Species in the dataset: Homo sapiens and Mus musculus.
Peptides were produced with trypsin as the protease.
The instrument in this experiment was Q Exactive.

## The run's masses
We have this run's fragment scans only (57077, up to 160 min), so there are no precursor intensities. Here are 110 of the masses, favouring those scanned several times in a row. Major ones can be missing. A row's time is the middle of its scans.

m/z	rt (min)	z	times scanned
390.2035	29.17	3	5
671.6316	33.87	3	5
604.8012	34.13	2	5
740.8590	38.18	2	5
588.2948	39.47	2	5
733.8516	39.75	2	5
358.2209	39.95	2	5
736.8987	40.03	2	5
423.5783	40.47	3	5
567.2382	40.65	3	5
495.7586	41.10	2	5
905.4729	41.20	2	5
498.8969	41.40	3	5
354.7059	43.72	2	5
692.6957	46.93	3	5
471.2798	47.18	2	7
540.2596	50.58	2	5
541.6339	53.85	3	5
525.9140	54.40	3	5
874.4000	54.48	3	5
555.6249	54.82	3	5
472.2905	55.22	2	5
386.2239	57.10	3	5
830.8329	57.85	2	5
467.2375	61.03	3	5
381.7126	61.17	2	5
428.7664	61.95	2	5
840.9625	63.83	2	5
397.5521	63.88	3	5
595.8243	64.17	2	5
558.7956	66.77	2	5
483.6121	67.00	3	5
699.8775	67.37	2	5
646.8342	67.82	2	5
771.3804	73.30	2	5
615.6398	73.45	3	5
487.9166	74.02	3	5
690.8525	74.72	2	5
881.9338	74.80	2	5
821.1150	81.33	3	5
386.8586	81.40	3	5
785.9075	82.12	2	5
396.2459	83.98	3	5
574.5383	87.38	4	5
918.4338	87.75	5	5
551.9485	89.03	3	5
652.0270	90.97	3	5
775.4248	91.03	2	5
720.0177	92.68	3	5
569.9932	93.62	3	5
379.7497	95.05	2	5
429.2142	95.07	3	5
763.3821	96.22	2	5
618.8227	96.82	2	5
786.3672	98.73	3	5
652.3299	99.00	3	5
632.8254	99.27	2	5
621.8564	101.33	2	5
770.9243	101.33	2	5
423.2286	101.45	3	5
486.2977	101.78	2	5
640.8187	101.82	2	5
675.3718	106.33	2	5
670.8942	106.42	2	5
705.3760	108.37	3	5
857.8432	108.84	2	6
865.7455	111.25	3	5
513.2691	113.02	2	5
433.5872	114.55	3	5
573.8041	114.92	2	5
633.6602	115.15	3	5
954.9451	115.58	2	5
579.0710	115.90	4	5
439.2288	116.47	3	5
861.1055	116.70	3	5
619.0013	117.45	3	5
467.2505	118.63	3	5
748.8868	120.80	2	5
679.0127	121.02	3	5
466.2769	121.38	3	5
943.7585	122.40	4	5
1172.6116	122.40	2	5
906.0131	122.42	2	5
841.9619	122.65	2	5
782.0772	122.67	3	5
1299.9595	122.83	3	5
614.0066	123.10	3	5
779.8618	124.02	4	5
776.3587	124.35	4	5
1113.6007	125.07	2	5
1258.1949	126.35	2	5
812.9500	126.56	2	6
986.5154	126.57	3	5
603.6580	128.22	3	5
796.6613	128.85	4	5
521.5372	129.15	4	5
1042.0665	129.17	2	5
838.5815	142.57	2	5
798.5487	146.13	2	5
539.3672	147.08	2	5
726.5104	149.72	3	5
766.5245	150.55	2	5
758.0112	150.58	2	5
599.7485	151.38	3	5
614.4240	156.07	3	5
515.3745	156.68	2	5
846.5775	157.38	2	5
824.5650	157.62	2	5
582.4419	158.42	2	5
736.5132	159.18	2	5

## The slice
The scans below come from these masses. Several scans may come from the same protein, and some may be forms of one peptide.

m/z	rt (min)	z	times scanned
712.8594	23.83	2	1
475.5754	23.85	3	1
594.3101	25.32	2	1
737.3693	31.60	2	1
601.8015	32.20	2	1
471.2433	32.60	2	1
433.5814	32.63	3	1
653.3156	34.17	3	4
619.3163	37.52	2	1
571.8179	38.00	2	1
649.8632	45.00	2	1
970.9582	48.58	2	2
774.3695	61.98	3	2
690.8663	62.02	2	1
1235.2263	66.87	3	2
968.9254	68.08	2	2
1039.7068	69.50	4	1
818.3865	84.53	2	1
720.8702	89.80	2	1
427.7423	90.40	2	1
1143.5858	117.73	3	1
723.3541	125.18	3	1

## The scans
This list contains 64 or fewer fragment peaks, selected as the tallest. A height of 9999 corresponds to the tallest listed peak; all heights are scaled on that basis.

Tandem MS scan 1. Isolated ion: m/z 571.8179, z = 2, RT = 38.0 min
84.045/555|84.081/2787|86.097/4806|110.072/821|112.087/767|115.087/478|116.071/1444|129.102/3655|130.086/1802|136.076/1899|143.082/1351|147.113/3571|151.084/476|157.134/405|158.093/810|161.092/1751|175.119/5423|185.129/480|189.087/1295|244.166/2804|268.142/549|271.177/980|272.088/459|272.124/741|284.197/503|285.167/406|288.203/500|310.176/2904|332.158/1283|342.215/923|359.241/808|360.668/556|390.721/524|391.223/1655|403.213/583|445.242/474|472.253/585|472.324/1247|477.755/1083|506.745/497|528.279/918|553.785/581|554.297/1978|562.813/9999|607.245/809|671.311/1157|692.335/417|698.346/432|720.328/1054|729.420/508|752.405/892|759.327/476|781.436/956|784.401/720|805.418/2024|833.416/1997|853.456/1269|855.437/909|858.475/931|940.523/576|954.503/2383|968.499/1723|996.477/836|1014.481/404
Explained peaks:
| m/z | ion |
|---|---|
| 175.12 | y1 |
| 288.20 | y2 |
| 359.24 | y3 |
| 472.32 | y4 |
| 729.42 | y6 |
| 858.48 | y7 |
| 285.17 | b2 |
| 671.31 | b5 |
| 784.40 | b6 |
| 855.44 | b7 |
| 968.50 | b8 |
| 158.09 | y1-NH3 |
| 271.18 | y2-NH3 |
| 342.22 | y3-NH3 |
| 268.14 | b2-NH3 |
| 940.52 | a8 |
| 562.81 | prec-H2O^2+ |
| 84.05 | immonium E-H2O |
| 86.10 | immonium L/I |
| 112.09 | immonium R-NH3 |
Likeliest peptide: QREQEIALR, probability 99%

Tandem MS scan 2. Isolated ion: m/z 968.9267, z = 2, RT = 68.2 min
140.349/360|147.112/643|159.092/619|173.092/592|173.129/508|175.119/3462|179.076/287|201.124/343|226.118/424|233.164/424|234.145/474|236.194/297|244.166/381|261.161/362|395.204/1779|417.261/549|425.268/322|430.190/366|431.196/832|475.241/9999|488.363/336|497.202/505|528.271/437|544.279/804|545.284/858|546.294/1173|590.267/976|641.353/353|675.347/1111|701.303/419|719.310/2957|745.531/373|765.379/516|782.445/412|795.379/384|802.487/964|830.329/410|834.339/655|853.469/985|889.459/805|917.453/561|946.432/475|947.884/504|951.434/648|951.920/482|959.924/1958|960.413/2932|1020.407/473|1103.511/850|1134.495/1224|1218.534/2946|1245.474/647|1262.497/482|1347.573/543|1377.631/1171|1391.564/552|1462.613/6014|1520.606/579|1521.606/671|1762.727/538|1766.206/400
Explained peaks:
| m/z | ion |
|---|---|
| 175.12 | y1 |
| 475.24 | y4 |
| 590.27 | y5 |
| 719.31 | y6 |
| 834.34 | y7 |
| 1020.41 | y9 |
| 1262.50 | y11 |
| 1391.56 | y12 |
| 1520.61 | y13 |
| 261.16 | b2 |
| 417.26 | b3 |
| 546.29 | b4 |
| 675.35 | b5 |
| 917.45 | b7 |
| 1103.51 | b9 |
| 1218.53 | b10 |
| 1347.57 | b11 |
| 1462.61 | b12 |
| 1762.73 | b15 |
| 701.30 | y6-H2O |
| 1245.47 | y11-NH3 |
| 830.33 | y14-NH3^2+ |
| 233.16 | a2 |
| 889.46 | a7 |
| 959.92 | prec-H2O^2+ |
| 960.41 | prec-NH3^2+ |
| 159.09 | immonium W |
| 1521.61 | y13 M+1 |
Likeliest peptide: IFREEQNGEDEDGGWR, probability 99%

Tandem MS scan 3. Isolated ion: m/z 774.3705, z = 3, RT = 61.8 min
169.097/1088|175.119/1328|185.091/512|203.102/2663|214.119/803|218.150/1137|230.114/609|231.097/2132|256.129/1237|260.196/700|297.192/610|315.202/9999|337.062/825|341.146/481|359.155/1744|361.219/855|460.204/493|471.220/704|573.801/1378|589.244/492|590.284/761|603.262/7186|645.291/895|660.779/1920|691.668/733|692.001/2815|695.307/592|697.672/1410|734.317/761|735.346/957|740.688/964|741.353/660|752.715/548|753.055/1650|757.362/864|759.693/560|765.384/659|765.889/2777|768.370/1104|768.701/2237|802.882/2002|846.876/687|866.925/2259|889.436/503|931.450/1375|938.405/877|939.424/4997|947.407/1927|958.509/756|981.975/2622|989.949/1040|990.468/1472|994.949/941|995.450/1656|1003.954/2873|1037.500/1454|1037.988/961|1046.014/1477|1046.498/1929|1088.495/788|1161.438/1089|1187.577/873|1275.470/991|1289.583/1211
Explained peaks:
| m/z | ion |
|---|---|
| 218.15 | y2 |
| 315.20 | y3 |
| 889.44 | y8 |
| 573.80 | y10^2+ |
| 802.88 | y14^2+ |
| 866.93 | y15^2+ |
| 931.45 | y16^2+ |
| 981.98 | y17^2+ |
| 1046.01 | y18^2+ |
| 697.67 | y18^3+ |
| 740.69 | y19^3+ |
| 231.10 | b2 |
| 359.16 | b3 |
| 460.20 | b4 |
| 589.24 | b5 |
| 846.88 | b14^2+ |
| 947.41 | b16^2+ |
| 1003.95 | b17^2+ |
| 297.19 | y3-H2O |
| 1037.50 | y18-NH3^2+ |
| 341.15 | b3-H2O |
| 938.41 | b16-H2O^2+ |
| 994.95 | b17-H2O^2+ |
| 203.10 | a2 |
| 768.37 | prec-H2O^3+ |
| 169.10 | internal-PA |
| 230.11 | internal-QT |
| 768.70 | prec-H2O^3+ M+1 |
| 995.45 | b17-H2O^2+ M+1 |
Likeliest peptide: TEQTEKAEEETRMENSLPAK, probability 99%

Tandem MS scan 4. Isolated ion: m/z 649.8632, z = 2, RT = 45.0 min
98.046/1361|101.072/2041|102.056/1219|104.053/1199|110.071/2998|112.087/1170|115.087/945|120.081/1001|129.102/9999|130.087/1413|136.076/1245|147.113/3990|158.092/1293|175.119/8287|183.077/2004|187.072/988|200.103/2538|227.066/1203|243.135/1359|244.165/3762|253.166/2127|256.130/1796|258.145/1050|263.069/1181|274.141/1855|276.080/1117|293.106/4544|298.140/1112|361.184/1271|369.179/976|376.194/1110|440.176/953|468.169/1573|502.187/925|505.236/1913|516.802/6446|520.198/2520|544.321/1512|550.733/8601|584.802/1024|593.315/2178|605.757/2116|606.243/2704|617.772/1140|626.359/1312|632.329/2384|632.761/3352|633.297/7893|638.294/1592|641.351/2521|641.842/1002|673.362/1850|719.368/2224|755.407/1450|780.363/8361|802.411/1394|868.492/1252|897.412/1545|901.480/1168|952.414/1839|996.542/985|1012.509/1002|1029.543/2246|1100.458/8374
Explained peaks:
| m/z | ion |
|---|---|
| 175.12 | y1 |
| 544.32 | y4 |
| 673.36 | y5 |
| 802.41 | y6 |
| 901.48 | y7 |
| 1029.54 | y8 |
| 593.32 | y9^2+ |
| 626.36 | b5 |
| 755.41 | b6 |
| 868.49 | b7 |
| 996.54 | b8 |
| 158.09 | y1-NH3 |
| 1012.51 | y8-NH3 |
| 584.80 | y9-NH3^2+ |
| 253.17 | b2-NH3 |
| 641.35 | prec-NH3^2+ |
| 101.07 | immonium Q |
| 102.06 | immonium E |
| 112.09 | immonium R-NH3 |
Likeliest peptide: LRQVEELQQR, probability 99%

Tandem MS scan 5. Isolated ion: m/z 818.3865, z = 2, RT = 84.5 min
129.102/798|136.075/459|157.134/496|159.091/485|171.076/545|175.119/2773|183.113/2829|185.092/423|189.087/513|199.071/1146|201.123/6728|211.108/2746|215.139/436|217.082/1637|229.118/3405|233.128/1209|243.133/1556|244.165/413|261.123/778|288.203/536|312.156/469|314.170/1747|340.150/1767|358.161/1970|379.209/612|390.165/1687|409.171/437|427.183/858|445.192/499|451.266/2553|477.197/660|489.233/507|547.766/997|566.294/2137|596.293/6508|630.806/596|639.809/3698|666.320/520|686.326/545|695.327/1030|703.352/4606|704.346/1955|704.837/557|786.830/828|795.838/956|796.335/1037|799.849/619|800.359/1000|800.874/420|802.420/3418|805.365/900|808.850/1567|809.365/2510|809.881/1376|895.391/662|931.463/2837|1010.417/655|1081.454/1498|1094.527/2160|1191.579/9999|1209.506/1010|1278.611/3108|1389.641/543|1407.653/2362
Explained peaks:
| m/z | ion |
|---|---|
| 175.12 | y1 |
| 288.20 | y2 |
| 451.27 | y3 |
| 566.29 | y4 |
| 703.35 | y5 |
| 802.42 | y6 |
| 931.46 | y7 |
| 1094.53 | y8 |
| 547.77 | y8^2+ |
| 1191.58 | y9 |
| 596.29 | y9^2+ |
| 1278.61 | y10 |
| 639.81 | y10^2+ |
| 1407.65 | y11 |
| 229.12 | b2 |
| 358.16 | b3 |
| 445.19 | b4 |
| 686.33 | y5-NH3 |
| 630.81 | y10-H2O^2+ |
| 1389.64 | y11-H2O |
| 695.33 | y11-H2O^2+ |
| 211.11 | b2-H2O |
| 340.15 | b3-H2O |
| 427.18 | b4-H2O |
| 201.12 | a2 |
| 185.09 | internal-SP |
| 189.09 | internal-ES-CO |
| 199.07 | internal-ES-H2O |
| 217.08 | internal-ES |
| 233.13 | internal-PY-CO |
| 261.12 | internal-PY |
| 390.17 | internal-PYE |
| 477.20 | internal-ESPY |
| 489.23 | internal-PYEV |
| 136.08 | immonium Y |
Likeliest peptide: EVESPYEVHDYIR, probability 99%

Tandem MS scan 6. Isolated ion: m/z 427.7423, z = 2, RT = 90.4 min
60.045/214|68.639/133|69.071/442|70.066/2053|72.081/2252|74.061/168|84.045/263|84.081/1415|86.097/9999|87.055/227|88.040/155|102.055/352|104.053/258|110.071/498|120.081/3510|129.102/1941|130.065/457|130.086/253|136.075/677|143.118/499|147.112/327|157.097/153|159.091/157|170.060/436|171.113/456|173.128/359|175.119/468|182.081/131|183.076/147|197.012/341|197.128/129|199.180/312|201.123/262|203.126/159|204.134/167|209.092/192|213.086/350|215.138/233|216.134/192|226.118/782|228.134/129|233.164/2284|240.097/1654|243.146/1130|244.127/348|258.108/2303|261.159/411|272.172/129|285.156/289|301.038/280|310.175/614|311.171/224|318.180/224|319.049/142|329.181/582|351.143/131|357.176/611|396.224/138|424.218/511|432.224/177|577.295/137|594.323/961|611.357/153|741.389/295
Explained peaks:
| m/z | ion |
|---|---|
| 147.11 | y1 |
| 424.22 | y3 |
| 741.39 | y6 |
| 261.16 | b2 |
| 594.32 | b5 |
| 129.10 | y1-H2O |
| 130.09 | y1-NH3 |
| 244.13 | y2-NH3 |
| 577.30 | y5-NH3 |
| 243.15 | b2-H2O |
| 233.16 | a2 |
| 143.12 | internal-LG-CO |
| 171.11 | internal-LG |
| 318.18 | internal-FLG |
| 84.08 | immonium K-NH3 |
| 86.10 | immonium L/I |
| 87.06 | immonium N |
| 120.08 | immonium F |
| 136.08 | immonium Y |
Likeliest peptide: LFLGYNK, probability 40%; alternatively IFGINKY, probability 10%; alternatively LFGINKY, probability 10%

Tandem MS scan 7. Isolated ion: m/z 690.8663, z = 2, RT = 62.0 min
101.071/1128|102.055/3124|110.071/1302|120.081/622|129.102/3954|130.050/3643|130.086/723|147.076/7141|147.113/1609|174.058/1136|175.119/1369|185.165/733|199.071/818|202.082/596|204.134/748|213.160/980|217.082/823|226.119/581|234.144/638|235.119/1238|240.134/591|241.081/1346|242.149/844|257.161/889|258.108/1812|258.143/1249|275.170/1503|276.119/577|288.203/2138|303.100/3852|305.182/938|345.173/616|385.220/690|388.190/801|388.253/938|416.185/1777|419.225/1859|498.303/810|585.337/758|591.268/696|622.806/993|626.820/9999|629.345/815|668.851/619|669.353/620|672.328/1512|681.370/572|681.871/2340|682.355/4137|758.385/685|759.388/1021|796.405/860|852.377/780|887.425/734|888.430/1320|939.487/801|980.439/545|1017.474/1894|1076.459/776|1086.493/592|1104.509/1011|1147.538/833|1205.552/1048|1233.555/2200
Explained peaks:
| m/z | ion |
|---|---|
| 175.12 | y1 |
| 288.20 | y2 |
| 852.38 | b8 |
| 980.44 | b10 |
| 102.06 | a1 |
| 681.87 | prec-H2O^2+ |
| 682.36 | prec-NH3^2+ |
| 101.07 | immonium Q |
| 110.07 | immonium H |
Likeliest peptide: ELQDSAHAGALLR, probability 60%; alternatively ESPKKGAHPGTSGK, probability 5%
The fragments do not clearly separate these candidates.

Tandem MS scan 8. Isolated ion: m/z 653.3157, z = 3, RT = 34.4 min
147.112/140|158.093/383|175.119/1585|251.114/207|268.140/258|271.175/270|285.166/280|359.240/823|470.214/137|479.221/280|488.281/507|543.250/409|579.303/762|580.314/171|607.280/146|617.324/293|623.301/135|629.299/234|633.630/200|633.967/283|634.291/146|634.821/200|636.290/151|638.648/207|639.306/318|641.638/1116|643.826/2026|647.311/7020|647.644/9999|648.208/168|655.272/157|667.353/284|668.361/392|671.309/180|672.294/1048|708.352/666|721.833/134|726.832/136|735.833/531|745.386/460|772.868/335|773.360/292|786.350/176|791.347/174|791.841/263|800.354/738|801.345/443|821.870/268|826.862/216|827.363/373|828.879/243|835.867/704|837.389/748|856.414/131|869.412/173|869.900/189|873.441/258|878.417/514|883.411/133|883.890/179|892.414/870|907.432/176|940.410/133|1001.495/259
Explained peaks:
| m/z | ion |
|---|---|
| 175.12 | y1 |
| 359.24 | y3 |
| 488.28 | y4 |
| 617.32 | y5 |
| 745.39 | y6 |
| 873.44 | y7 |
| 1001.50 | y8 |
| 579.30 | y9^2+ |
| 643.83 | y10^2+ |
| 708.35 | y11^2+ |
| 772.87 | y12^2+ |
| 837.39 | y13^2+ |
| 285.17 | b2 |
| 543.25 | b4 |
| 672.29 | b5 |
| 801.35 | b6 |
| 479.22 | b7^2+ |
| 607.28 | b9^2+ |
| 671.31 | b10^2+ |
| 735.83 | b11^2+ |
| 800.35 | b12^2+ |
| 835.87 | b13^2+ |
| 892.41 | b14^2+ |
| 158.09 | y1-NH3 |
| 271.18 | y2-NH3 |
| 856.41 | y7-NH3 |
| 634.82 | y10-H2O^2+ |
| 828.88 | y13-NH3^2+ |
| 268.14 | b2-NH3 |
| 655.27 | b5-NH3 |
| 940.41 | b7-NH3 |
| 470.21 | b7-H2O^2+ |
| 726.83 | b11-H2O^2+ |
| 791.35 | b12-H2O^2+ |
| 791.84 | b12-NH3^2+ |
| 826.86 | b13-H2O^2+ |
| 827.36 | b13-NH3^2+ |
| 883.41 | b14-H2O^2+ |
| 883.89 | b14-NH3^2+ |
| 647.31 | prec-H2O^3+ |
| 647.64 | prec-NH3^3+ |
Likeliest peptide: QREEEERQQQEEALR, probability 99%

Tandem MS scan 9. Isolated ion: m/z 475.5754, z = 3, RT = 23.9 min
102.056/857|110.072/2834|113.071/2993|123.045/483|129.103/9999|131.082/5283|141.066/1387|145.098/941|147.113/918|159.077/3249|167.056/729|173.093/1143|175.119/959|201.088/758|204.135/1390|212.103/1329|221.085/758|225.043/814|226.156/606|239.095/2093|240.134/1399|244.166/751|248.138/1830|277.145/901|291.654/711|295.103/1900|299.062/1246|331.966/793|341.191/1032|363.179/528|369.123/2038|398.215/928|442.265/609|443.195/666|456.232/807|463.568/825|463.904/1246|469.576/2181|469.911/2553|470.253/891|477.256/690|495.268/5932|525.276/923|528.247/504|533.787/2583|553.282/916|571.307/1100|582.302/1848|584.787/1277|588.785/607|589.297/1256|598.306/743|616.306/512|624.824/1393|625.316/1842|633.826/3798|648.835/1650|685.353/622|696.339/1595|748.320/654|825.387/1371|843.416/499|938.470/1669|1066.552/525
Explained peaks:
| m/z | ion |
|---|---|
| 147.11 | y1 |
| 204.14 | y2 |
| 341.19 | y3 |
| 398.22 | y4 |
| 495.27 | y5 |
| 248.14 | y5^2+ |
| 582.30 | y6 |
| 291.65 | y6^2+ |
| 696.34 | y7 |
| 825.39 | y8 |
| 938.47 | y9 |
| 533.79 | y10^2+ |
| 598.31 | y11^2+ |
| 633.83 | y12^2+ |
| 159.08 | b2 |
| 843.42 | b8 |
| 129.10 | y1-H2O |
| 525.28 | y10-NH3^2+ |
| 589.30 | y11-H2O^2+ |
| 624.82 | y12-H2O^2+ |
| 625.32 | y12-NH3^2+ |
| 141.07 | b2-H2O |
| 212.10 | b3-H2O |
| 131.08 | a2 |
| 469.58 | prec-H2O^3+ |
| 145.10 | internal-TA-CO |
| 173.09 | internal-TA |
| 201.09 | internal-AE |
| 442.27 | internal-AEKL |
| 102.06 | immonium E |
| 110.07 | immonium H |
| 469.91 | prec-H2O^3+ M+1 |
Likeliest peptide: GTAEKLENSPGHGK, probability 99%

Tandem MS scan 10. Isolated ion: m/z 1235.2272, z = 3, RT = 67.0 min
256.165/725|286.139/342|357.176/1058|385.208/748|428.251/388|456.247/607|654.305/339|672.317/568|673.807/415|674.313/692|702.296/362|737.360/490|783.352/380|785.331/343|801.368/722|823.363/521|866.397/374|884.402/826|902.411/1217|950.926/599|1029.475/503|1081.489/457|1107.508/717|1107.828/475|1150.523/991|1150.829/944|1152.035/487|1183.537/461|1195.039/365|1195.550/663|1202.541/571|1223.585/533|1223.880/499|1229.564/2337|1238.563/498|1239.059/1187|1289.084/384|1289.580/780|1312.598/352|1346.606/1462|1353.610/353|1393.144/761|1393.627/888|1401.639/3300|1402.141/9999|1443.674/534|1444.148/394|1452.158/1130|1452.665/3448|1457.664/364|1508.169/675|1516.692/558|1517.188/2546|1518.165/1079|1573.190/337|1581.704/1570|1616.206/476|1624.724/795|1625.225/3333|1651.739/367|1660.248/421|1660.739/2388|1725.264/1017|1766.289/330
Explained peaks:
| m/z | ion |
|---|---|
| 737.36 | y6 |
| 866.40 | y7 |
| 1081.49 | y9 |
| 1346.61 | y11 |
| 673.81 | y11^2+ |
| 823.36 | y14^2+ |
| 950.93 | y17^2+ |
| 1195.04 | y22^2+ |
| 1238.56 | y23^2+ |
| 1289.08 | y24^2+ |
| 1401.64 | y26^2+ |
| 1452.16 | y27^2+ |
| 1516.69 | y28^2+ |
| 1624.72 | y30^2+ |
| 1660.25 | y31^2+ |
| 256.17 | b3 |
| 385.21 | b4 |
| 456.25 | b5 |
| 672.32 | b7 |
| 801.37 | b8 |
| 902.41 | b9 |
| 1393.14 | y26-NH3^2+ |
| 1508.17 | y28-NH3^2+ |
| 1616.21 | y30-NH3^2+ |
| 1651.74 | y31-NH3^2+ |
| 654.31 | b7-H2O |
| 783.35 | b8-H2O |
| 884.40 | b9-H2O |
| 1239.06 | b25-H2O^2+ |
| 428.25 | a5 |
| 1229.56 | prec-NH3^3+ |
| 286.14 | internal-GVE |
| 357.18 | internal-GVEA |
| 1195.55 | y22^2+ M+1 |
| 1289.58 | y24^2+ M+1 |
| 1402.14 | y26^2+ M+1 |
| 1452.67 | y27^2+ M+1 |
Likeliest peptide: VGVEASEETPQTSSSSARPGTPSDHQSQEASQFER, probability 90%

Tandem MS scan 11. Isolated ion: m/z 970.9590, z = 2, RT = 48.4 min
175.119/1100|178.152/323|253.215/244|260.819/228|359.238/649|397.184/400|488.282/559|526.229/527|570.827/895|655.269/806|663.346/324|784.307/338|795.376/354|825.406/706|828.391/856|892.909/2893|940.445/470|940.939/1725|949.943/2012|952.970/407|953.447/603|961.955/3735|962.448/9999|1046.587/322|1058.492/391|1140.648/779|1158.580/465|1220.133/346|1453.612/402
Against scan 8, the neutral mass is about 17.02 Da lighter. Recurring here: that scan's y1, y3 and y4. Moved by the same mass: scan 8's b4 to 526.23, b5 to 655.27, b6 to 784.31.
Explained peaks:
| m/z | ion |
|---|---|
| 175.12 | y1 |
| 359.24 | y3 |
| 488.28 | y4 |
| 397.18 | b3 |
| 526.23 | b4 |
| 655.27 | b5 |
| 784.31 | b6 |
| 1453.61 | b11 |
| 828.39 | y13-H2O^2+ |
| 961.96 | prec-H2O^2+ |
| 962.45 | prec-NH3^2+ |
Likeliest peptide: (-17.03)-QREEEERQQQEEALR, probability 99%

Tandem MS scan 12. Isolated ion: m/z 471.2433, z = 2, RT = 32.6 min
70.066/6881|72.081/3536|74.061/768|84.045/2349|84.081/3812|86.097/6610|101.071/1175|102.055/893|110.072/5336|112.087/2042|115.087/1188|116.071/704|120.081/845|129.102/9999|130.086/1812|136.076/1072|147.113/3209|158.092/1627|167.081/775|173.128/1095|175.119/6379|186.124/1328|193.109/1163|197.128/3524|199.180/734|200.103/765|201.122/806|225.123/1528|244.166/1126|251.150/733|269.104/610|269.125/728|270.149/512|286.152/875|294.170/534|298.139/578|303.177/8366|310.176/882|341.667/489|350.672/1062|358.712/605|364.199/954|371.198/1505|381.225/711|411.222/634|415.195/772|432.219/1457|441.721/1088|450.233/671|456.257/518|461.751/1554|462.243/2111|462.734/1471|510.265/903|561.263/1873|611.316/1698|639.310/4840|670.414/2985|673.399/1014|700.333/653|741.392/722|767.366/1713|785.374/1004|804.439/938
Explained peaks:
| m/z | ion |
|---|---|
| 175.12 | y1 |
| 303.18 | y2 |
| 432.22 | y3 |
| 561.26 | y4 |
| 225.12 | b2 |
| 381.23 | b3 |
| 510.27 | b4 |
| 639.31 | b5 |
| 767.37 | b6 |
| 158.09 | y1-NH3 |
| 286.15 | y2-NH3 |
| 415.20 | y3-NH3 |
| 700.33 | y5-NH3 |
| 350.67 | y5-NH3^2+ |
| 364.20 | b3-NH3 |
| 84.05 | a1 |
| 197.13 | a2 |
| 611.32 | a5 |
| 462.24 | prec-H2O^2+ |
| 462.73 | prec-NH3^2+ |
| 86.10 | immonium L/I |
| 101.07 | immonium Q |
| 102.06 | immonium E |
| 112.09 | immonium R-NH3 |
Likeliest peptide: (-17.03)-QLREEQR, probability 99%

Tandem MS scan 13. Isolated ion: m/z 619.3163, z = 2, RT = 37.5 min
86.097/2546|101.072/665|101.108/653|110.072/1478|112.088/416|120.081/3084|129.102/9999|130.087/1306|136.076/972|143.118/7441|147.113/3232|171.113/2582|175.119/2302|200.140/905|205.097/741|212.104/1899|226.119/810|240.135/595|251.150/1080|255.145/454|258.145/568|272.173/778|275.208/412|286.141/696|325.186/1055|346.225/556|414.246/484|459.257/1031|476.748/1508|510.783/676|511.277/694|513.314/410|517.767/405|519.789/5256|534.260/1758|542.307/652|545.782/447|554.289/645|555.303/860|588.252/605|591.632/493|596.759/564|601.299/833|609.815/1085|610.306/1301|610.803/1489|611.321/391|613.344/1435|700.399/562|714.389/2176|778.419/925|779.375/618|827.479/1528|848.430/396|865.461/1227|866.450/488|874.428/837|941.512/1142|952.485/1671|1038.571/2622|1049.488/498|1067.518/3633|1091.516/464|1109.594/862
Explained peaks:
| m/z | ion |
|---|---|
| 147.11 | y1 |
| 459.26 | y4 |
| 778.42 | y6 |
| 865.46 | y7 |
| 952.49 | y8 |
| 476.75 | y8^2+ |
| 1067.52 | y9 |
| 534.26 | y9^2+ |
| 171.11 | b2 |
| 286.14 | b3 |
| 779.38 | b7 |
| 1091.52 | b10 |
| 129.10 | y1-H2O |
| 130.09 | y1-NH3 |
| 848.43 | y7-NH3 |
| 1049.49 | y9-H2O |
| 143.12 | a2 |
| 258.15 | a3 |
| 610.31 | prec-H2O^2+ |
| 610.80 | prec-NH3^2+ |
| 86.10 | immonium L/I |
| 101.07 | immonium Q |
| 101.11 | immonium K |
| 112.09 | immonium R-NH3 |
| 136.08 | immonium Y |
Likeliest peptide: GIDSSYRPSQK, probability 90%

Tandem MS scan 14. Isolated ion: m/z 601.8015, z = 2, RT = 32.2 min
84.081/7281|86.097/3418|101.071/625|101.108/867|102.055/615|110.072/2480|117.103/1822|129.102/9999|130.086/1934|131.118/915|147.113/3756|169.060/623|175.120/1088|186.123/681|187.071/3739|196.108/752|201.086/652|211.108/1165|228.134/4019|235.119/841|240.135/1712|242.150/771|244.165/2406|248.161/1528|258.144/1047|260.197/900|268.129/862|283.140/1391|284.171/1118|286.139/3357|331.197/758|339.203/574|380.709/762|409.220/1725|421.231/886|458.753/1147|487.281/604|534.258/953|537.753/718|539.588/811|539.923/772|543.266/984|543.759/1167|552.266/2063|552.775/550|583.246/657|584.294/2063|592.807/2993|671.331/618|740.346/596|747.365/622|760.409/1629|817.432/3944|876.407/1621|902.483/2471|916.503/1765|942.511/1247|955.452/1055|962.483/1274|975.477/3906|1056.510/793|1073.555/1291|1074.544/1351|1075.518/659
Explained peaks:
| m/z | ion |
|---|---|
| 147.11 | y1 |
| 248.16 | y2 |
| 975.48 | y8 |
| 228.13 | b2 |
| 955.45 | b8 |
| 129.10 | y1-H2O |
| 130.09 | y1-NH3 |
| 543.27 | y9-H2O^2+ |
| 543.76 | y9-NH3^2+ |
| 211.11 | b2-NH3 |
| 592.81 | prec-H2O^2+ |
| 84.08 | immonium K-NH3 |
| 86.10 | immonium L/I |
| 101.07 | immonium Q |
| 101.11 | immonium K |
Likeliest peptide: VQSYYSNLTK, probability 45%
Probable second peptide in the scan: EGVVGPELHHK [z=2] - b2 187.07, y2 284.17, b3 286.14, y3 421.23, y6 760.41, y7 817.43, y8 916.50

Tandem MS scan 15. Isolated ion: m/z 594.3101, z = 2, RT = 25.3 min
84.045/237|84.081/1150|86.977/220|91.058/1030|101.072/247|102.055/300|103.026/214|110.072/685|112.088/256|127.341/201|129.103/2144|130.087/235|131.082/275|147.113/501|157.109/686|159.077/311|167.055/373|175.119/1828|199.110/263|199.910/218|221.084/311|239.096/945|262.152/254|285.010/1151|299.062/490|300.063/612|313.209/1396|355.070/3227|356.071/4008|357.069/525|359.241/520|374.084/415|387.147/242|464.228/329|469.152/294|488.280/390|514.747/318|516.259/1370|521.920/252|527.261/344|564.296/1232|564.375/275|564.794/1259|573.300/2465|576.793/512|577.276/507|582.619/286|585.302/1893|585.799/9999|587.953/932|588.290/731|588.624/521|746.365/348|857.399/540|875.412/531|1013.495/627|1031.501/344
Explained peaks:
| m/z | ion |
|---|---|
| 175.12 | y1 |
| 359.24 | y3 |
| 488.28 | y4 |
| 746.37 | y6 |
| 875.41 | y7 |
| 1031.50 | y8 |
| 516.26 | y8^2+ |
| 313.21 | b2 |
| 1013.50 | b8 |
| 157.11 | y1-H2O |
| 857.40 | y7-H2O |
| 585.30 | prec-H2O^2+ |
| 585.80 | prec-NH3^2+ |
| 84.05 | immonium E-H2O |
| 102.06 | immonium E |
| 112.09 | immonium R-NH3 |
Likeliest peptide: RREEEELAR, probability 98%

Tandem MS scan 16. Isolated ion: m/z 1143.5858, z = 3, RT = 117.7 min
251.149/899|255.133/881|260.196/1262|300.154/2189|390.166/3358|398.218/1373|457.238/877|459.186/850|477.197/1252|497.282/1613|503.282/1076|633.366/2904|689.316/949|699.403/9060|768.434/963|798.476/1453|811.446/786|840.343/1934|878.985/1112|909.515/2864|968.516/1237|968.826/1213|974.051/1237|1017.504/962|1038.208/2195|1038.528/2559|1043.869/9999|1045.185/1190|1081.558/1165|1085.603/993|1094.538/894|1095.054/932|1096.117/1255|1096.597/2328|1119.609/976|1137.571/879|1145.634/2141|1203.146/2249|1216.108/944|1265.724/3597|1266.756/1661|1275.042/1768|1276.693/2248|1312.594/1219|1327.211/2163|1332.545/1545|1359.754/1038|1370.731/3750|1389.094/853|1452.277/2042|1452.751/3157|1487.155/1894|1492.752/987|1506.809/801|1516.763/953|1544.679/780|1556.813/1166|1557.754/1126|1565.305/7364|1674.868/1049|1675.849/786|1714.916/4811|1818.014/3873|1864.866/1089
Explained peaks:
| m/z | ion |
|---|---|
| 260.20 | y2 |
| 503.28 | y4 |
| 699.40 | y6 |
| 798.48 | y7 |
| 1265.72 | y11 |
| 633.37 | y11^2+ |
| 811.45 | y14^2+ |
| 1818.01 | y16 |
| 909.52 | y16^2+ |
| 1096.12 | y19^2+ |
| 1145.63 | y20^2+ |
| 1203.15 | y21^2+ |
| 1276.69 | y22^2+ |
| 1327.21 | y23^2+ |
| 1370.73 | y24^2+ |
| 1452.28 | y25^2+ |
| 1516.76 | y26^2+ |
| 1565.31 | y27^2+ |
| 1043.87 | y27^3+ |
| 300.15 | b3 |
| 689.32 | b6 |
| 1556.81 | y27-NH3^2+ |
| 1137.57 | prec-H2O^3+ |
| 390.17 | internal-PEY |
| 477.20 | internal-PEYS |
Likeliest peptide: DALPEYSTFDVNMKPVVQEPNQKVPVNELK, probability 99%

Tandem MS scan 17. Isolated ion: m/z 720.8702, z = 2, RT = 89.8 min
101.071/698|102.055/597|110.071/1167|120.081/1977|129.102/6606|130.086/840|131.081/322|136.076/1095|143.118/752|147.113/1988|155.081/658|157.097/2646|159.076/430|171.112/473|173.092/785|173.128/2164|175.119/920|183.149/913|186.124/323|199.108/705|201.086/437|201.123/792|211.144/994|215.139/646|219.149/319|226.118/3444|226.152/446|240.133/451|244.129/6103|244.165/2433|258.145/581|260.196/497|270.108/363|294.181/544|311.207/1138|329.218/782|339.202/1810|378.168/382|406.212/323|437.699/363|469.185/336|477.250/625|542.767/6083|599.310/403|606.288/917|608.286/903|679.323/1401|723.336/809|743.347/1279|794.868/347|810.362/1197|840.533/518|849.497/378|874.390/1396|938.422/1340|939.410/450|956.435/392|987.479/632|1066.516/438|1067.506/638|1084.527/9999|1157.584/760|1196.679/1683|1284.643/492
Explained peaks:
| m/z | ion |
|---|---|
| 147.11 | y1 |
| 406.21 | y3 |
| 477.25 | y4 |
| 606.29 | y5 |
| 743.35 | y6 |
| 874.39 | y7 |
| 437.70 | y7^2+ |
| 987.48 | y8 |
| 1084.53 | y9 |
| 542.77 | y9^2+ |
| 599.31 | y10^2+ |
| 1284.64 | y11 |
| 157.10 | b2 |
| 244.13 | b3 |
| 130.09 | y1-NH3 |
| 258.15 | y2-NH3 |
| 1066.52 | y9-H2O |
| 1067.51 | y9-NH3 |
| 226.12 | b3-H2O |
| 339.20 | b4-H2O |
| 129.10 | a2 |
| 173.09 | internal-EA-CO |
| 173.13 | internal-SI-CO |
| 183.15 | internal-IP-CO |
| 201.09 | internal-EA |
| 201.12 | internal-SI |
| 211.14 | internal-IP |
| 469.19 | internal-MHEA |
| 608.29 | internal-PLMHE |
| 679.32 | internal-PLMHEA |
| 101.07 | immonium Q |
| 102.06 | immonium E |
| 110.07 | immonium H |
Likeliest peptide: GVSIPLMHEAMQK, probability 99%

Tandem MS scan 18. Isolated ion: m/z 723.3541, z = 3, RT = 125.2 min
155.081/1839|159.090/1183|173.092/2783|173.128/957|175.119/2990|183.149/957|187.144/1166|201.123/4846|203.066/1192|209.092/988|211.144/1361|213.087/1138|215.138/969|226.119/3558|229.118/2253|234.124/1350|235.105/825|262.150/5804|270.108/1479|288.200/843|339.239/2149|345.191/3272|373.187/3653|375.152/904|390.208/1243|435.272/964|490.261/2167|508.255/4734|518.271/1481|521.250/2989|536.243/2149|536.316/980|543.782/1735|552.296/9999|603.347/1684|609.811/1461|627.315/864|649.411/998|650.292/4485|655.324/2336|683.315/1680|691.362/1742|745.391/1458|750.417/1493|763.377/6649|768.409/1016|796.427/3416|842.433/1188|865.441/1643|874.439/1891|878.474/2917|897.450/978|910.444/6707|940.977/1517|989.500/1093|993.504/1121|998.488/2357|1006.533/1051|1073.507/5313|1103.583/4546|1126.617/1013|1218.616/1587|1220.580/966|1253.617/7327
Explained peaks:
| m/z | ion |
|---|---|
| 175.12 | y1 |
| 262.15 | y2 |
| 490.26 | y4 |
| 603.35 | y5 |
| 750.42 | y6 |
| 865.44 | y7 |
| 993.50 | y8 |
| 1253.62 | y10 |
| 627.32 | y10^2+ |
| 691.36 | y11^2+ |
| 796.43 | y13^2+ |
| 897.45 | y15^2+ |
| 940.98 | y16^2+ |
| 998.49 | y17^2+ |
| 173.09 | b2 |
| 375.15 | b4 |
| 155.08 | b2-H2O |
| 270.11 | b3-H2O |
| 339.24 | internal-PLK |
Likeliest peptide: ATDSSDPLKPYQDFIIDSR, probability 99%

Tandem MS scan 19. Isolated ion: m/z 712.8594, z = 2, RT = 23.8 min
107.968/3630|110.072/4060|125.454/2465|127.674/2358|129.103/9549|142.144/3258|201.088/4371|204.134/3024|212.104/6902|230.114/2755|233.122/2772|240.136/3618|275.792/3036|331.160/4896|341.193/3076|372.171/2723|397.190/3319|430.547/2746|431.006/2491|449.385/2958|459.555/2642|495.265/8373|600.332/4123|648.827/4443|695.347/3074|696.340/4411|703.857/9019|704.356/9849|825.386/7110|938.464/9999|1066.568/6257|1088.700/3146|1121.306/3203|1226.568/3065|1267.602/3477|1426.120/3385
The same neutral mass as scan 9, in a different charge state and at about the same time. The peaks in common include that scan's y2, y3, y5, y7, y8 and y9.
Explained peaks:
| m/z | ion |
|---|---|
| 204.13 | y2 |
| 341.19 | y3 |
| 495.27 | y5 |
| 696.34 | y7 |
| 825.39 | y8 |
| 938.46 | y9 |
| 1066.57 | y10 |
| 230.11 | b3 |
| 600.33 | b6 |
| 129.10 | y1-H2O |
| 212.10 | b3-H2O |
| 703.86 | prec-H2O^2+ |
| 704.36 | prec-NH3^2+ |
| 201.09 | internal-AE |
| 110.07 | immonium H |
Likeliest peptide: GTAEKLENSPGHGK, probability 98%

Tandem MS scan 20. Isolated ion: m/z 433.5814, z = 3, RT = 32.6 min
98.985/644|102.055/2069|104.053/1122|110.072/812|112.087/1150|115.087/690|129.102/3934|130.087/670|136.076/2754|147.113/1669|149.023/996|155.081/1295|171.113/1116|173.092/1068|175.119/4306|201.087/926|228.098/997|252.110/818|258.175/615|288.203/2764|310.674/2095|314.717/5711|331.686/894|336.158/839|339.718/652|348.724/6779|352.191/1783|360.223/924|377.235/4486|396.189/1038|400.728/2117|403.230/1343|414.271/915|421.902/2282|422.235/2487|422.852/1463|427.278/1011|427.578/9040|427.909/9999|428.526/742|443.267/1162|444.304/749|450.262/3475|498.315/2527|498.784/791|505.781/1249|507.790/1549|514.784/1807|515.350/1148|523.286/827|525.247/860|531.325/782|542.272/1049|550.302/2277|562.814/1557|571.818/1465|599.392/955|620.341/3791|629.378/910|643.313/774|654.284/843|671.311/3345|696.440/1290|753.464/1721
Relative to scan 1, this peptide measures about 156.10 Da heavier. Shared peaks include that scan's b5 and y1. Moved by the same mass: scan 1's y2 to 444.30 (y3 here).
Explained peaks:
| m/z | ion |
|---|---|
| 175.12 | y1 |
| 444.30 | y3 |
| 258.18 | y4^2+ |
| 314.72 | y5^2+ |
| 443.27 | y7^2+ |
| 507.79 | y8^2+ |
| 542.27 | b4 |
| 671.31 | b5 |
| 336.16 | b5^2+ |
| 562.81 | b9^2+ |
| 427.28 | y3-NH3 |
| 498.32 | y4-NH3 |
| 498.78 | y8-H2O^2+ |
| 525.25 | b4-NH3 |
| 654.28 | b5-NH3 |
| 643.31 | a5 |
| 427.58 | prec-H2O^3+ |
| 427.91 | prec-NH3^3+ |
| 102.06 | immonium E |
| 112.09 | immonium R-NH3 |
Likeliest peptide: QREQEIALRR, probability 99%

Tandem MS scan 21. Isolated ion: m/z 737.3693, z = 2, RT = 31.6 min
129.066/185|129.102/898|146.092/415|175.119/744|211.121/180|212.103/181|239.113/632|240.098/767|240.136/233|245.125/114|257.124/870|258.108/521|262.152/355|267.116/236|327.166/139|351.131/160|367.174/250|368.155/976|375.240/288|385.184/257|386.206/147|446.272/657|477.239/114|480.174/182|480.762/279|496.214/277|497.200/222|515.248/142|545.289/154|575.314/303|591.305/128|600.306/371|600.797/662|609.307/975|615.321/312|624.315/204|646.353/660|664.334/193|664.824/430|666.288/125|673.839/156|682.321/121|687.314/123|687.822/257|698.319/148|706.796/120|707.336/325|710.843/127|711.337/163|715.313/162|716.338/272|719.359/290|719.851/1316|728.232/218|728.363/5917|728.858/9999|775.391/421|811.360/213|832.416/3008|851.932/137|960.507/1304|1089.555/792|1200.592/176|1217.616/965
Explained peaks:
| m/z | ion |
|---|---|
| 175.12 | y1 |
| 262.15 | y2 |
| 375.24 | y3 |
| 446.27 | y4 |
| 575.31 | y5 |
| 646.35 | y6 |
| 775.39 | y7 |
| 832.42 | y8 |
| 960.51 | y9 |
| 480.76 | y9^2+ |
| 1089.56 | y10 |
| 545.29 | y10^2+ |
| 1217.62 | y11 |
| 609.31 | y11^2+ |
| 257.12 | b2 |
| 385.18 | b3 |
| 245.13 | y2-NH3 |
| 1200.59 | y11-NH3 |
| 600.31 | y11-H2O^2+ |
| 600.80 | y11-NH3^2+ |
| 664.33 | y12-H2O^2+ |
| 664.82 | y12-NH3^2+ |
| 239.11 | b2-H2O |
| 240.10 | b2-NH3 |
| 367.17 | b3-H2O |
| 368.16 | b3-NH3 |
| 496.21 | b4-H2O |
| 497.20 | b4-NH3 |
| 624.32 | b5-H2O |
| 682.32 | b6-NH3 |
| 811.36 | b7-NH3 |
| 728.36 | prec-H2O^2+ |
| 728.86 | prec-NH3^2+ |
| 258.11 | internal-QE |
| 386.21 | internal-QEK |
Likeliest peptide: QQQEKGEAEALSR, probability 99%

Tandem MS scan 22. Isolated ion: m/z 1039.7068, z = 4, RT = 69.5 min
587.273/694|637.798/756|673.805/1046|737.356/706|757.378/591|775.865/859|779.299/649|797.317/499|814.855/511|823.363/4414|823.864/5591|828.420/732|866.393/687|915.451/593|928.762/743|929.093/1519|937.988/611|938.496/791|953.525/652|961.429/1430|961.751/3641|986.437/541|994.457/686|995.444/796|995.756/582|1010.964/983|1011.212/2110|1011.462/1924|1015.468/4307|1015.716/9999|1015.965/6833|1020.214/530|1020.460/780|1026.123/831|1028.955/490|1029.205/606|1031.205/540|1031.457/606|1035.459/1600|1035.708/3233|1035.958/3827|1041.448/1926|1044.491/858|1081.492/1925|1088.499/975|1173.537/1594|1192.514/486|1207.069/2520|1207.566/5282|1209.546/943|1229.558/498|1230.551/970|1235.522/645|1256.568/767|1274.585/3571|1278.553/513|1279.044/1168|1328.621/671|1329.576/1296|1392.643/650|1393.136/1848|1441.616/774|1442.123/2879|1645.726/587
Explained peaks:
| m/z | ion |
|---|---|
| 737.36 | y6 |
| 866.39 | y7 |
| 994.46 | y8 |
| 1081.49 | y9 |
| 1209.55 | y10 |
| 673.81 | y11^2+ |
| 1645.73 | y14 |
| 823.36 | y14^2+ |
| 1278.55 | y23^2+ |
| 1441.62 | y26^2+ |
| 961.43 | y26^3+ |
| 757.38 | b7 |
| 828.42 | b8 |
| 915.45 | b9 |
| 1044.49 | b10 |
| 1173.54 | b11 |
| 587.27 | b11^2+ |
| 1274.59 | b12 |
| 637.80 | b12^2+ |
| 1192.51 | y10-NH3 |
| 1329.58 | y11-NH3 |
| 814.86 | y14-NH3^2+ |
| 1020.46 | y18-NH3^2+ |
| 1229.56 | y23-H3PO4^2+ |
| 1392.64 | y26-H3PO4^2+ |
| 1256.57 | b12-H2O |
| 1041.45 | b20-H2O^2+ |
| 1207.07 | b24-H3PO4^2+ |
| 1035.46 | prec-NH3^4+ |
| 823.86 | y14^2+ M+1 |
| 1035.71 | prec-NH3^4+ M+1 |
| 1035.96 | prec-NH3^4+ M+2 |
| 1207.57 | b24-H3PO4^2+ M+1 |
| 1279.04 | y23^2+ M+1 |
| 1393.14 | y26-H3PO4^2+ M+1 |
Likeliest peptide: TDRVGVEASEETPQTS(+79.97)SSSARPGTPSDHQSQEASQFER, probability 20%; alternatively TDRVGVEASEETPQTSSS(+79.97)SARPGTPSDHQSQEASQFER, probability 15%; alternatively TDRVGVEASEETPQTSS(+79.97)SSARPGTPSDHQSQEASQFER, probability 15%; alternatively TDRVGVEASEETPQTSSSSARPGT(+79.97)PSDHQSQEASQFER, probability 15%
Too few site-determining ions to place the modification firmly.

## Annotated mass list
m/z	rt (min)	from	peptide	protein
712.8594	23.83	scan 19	GTAEKLENSPGHGK	AMOTL1
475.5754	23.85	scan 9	GTAEKLENSPGHGK	AMOTL1
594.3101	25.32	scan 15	RREEEELAR	GIGYF2
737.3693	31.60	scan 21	QQQEKGEAEALSR	PYM1
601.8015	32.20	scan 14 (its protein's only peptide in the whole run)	VQSYYSNLTK (only a guess)	Eef2k, if the peptide is right (rests on one peptide)
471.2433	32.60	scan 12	(-17.03)-QLREEQR	GIGYF2
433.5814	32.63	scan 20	QREQEIALRR	GIGYF2
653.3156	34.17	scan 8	QREEEERQQQEEALR	GIGYF2
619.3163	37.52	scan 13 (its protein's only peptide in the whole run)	GIDSSYRPSQK	INTS12 (rests on one peptide)
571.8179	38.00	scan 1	QREQEIALR	GIGYF2
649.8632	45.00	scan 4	LRQVEELQQR	PYM1
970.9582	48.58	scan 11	(-17.03)-QREEEERQQQEEALR	GIGYF2
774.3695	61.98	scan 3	TEQTEKAEEETRMENSLPAK	GIGYF2
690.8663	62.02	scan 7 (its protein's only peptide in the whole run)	ELQDSAHAGALLR (uncertain)	Smox, if the peptide is right (rests on one peptide)
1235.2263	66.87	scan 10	VGVEASEETPQTSSSSARPGTPSDHQSQEASQFER	GIGYF2
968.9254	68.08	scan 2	IFREEQNGEDEDGGWR	GIGYF2
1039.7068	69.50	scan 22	TDRVGVEASEETPQTS(+79.97)SSSARPGTPSDHQSQEASQFER (only a guess)	GIGYF2, if the peptide is right
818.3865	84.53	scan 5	EVESPYEVHDYIR	GIGYF2
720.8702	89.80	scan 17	GVSIPLMHEAMQK	GIGYF2
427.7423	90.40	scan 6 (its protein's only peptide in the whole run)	LFLGYNK (only a guess)	Lrrc9, if the peptide is right (rests on one peptide)
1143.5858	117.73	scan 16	DALPEYSTFDVNMKPVVQEPNQKVPVNELK	MRPL19
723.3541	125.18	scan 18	ATDSSDPLKPYQDFIIDSR	TRNT1

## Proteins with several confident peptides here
- Scans 1, 2, 3, 5, 8, 10, 11, 12, 15, 17 and 20: 10 peptides of GRB10-interacting GYF protein 2 (GIGYF2, Q6Y7W6). These scans cover residues 206-221, 362-396, 402-421, 523-535, 779-787, 797-821, 959-965 and 1163-1175 of its 1299 residues. Scan 22 may belong here too.
- Scans 4 and 21: 2 peptides of Partner of Y14 and mago (PYM1, Q9BRP8). These scans cover residues 99-111 and 161-170 of its 204 residues.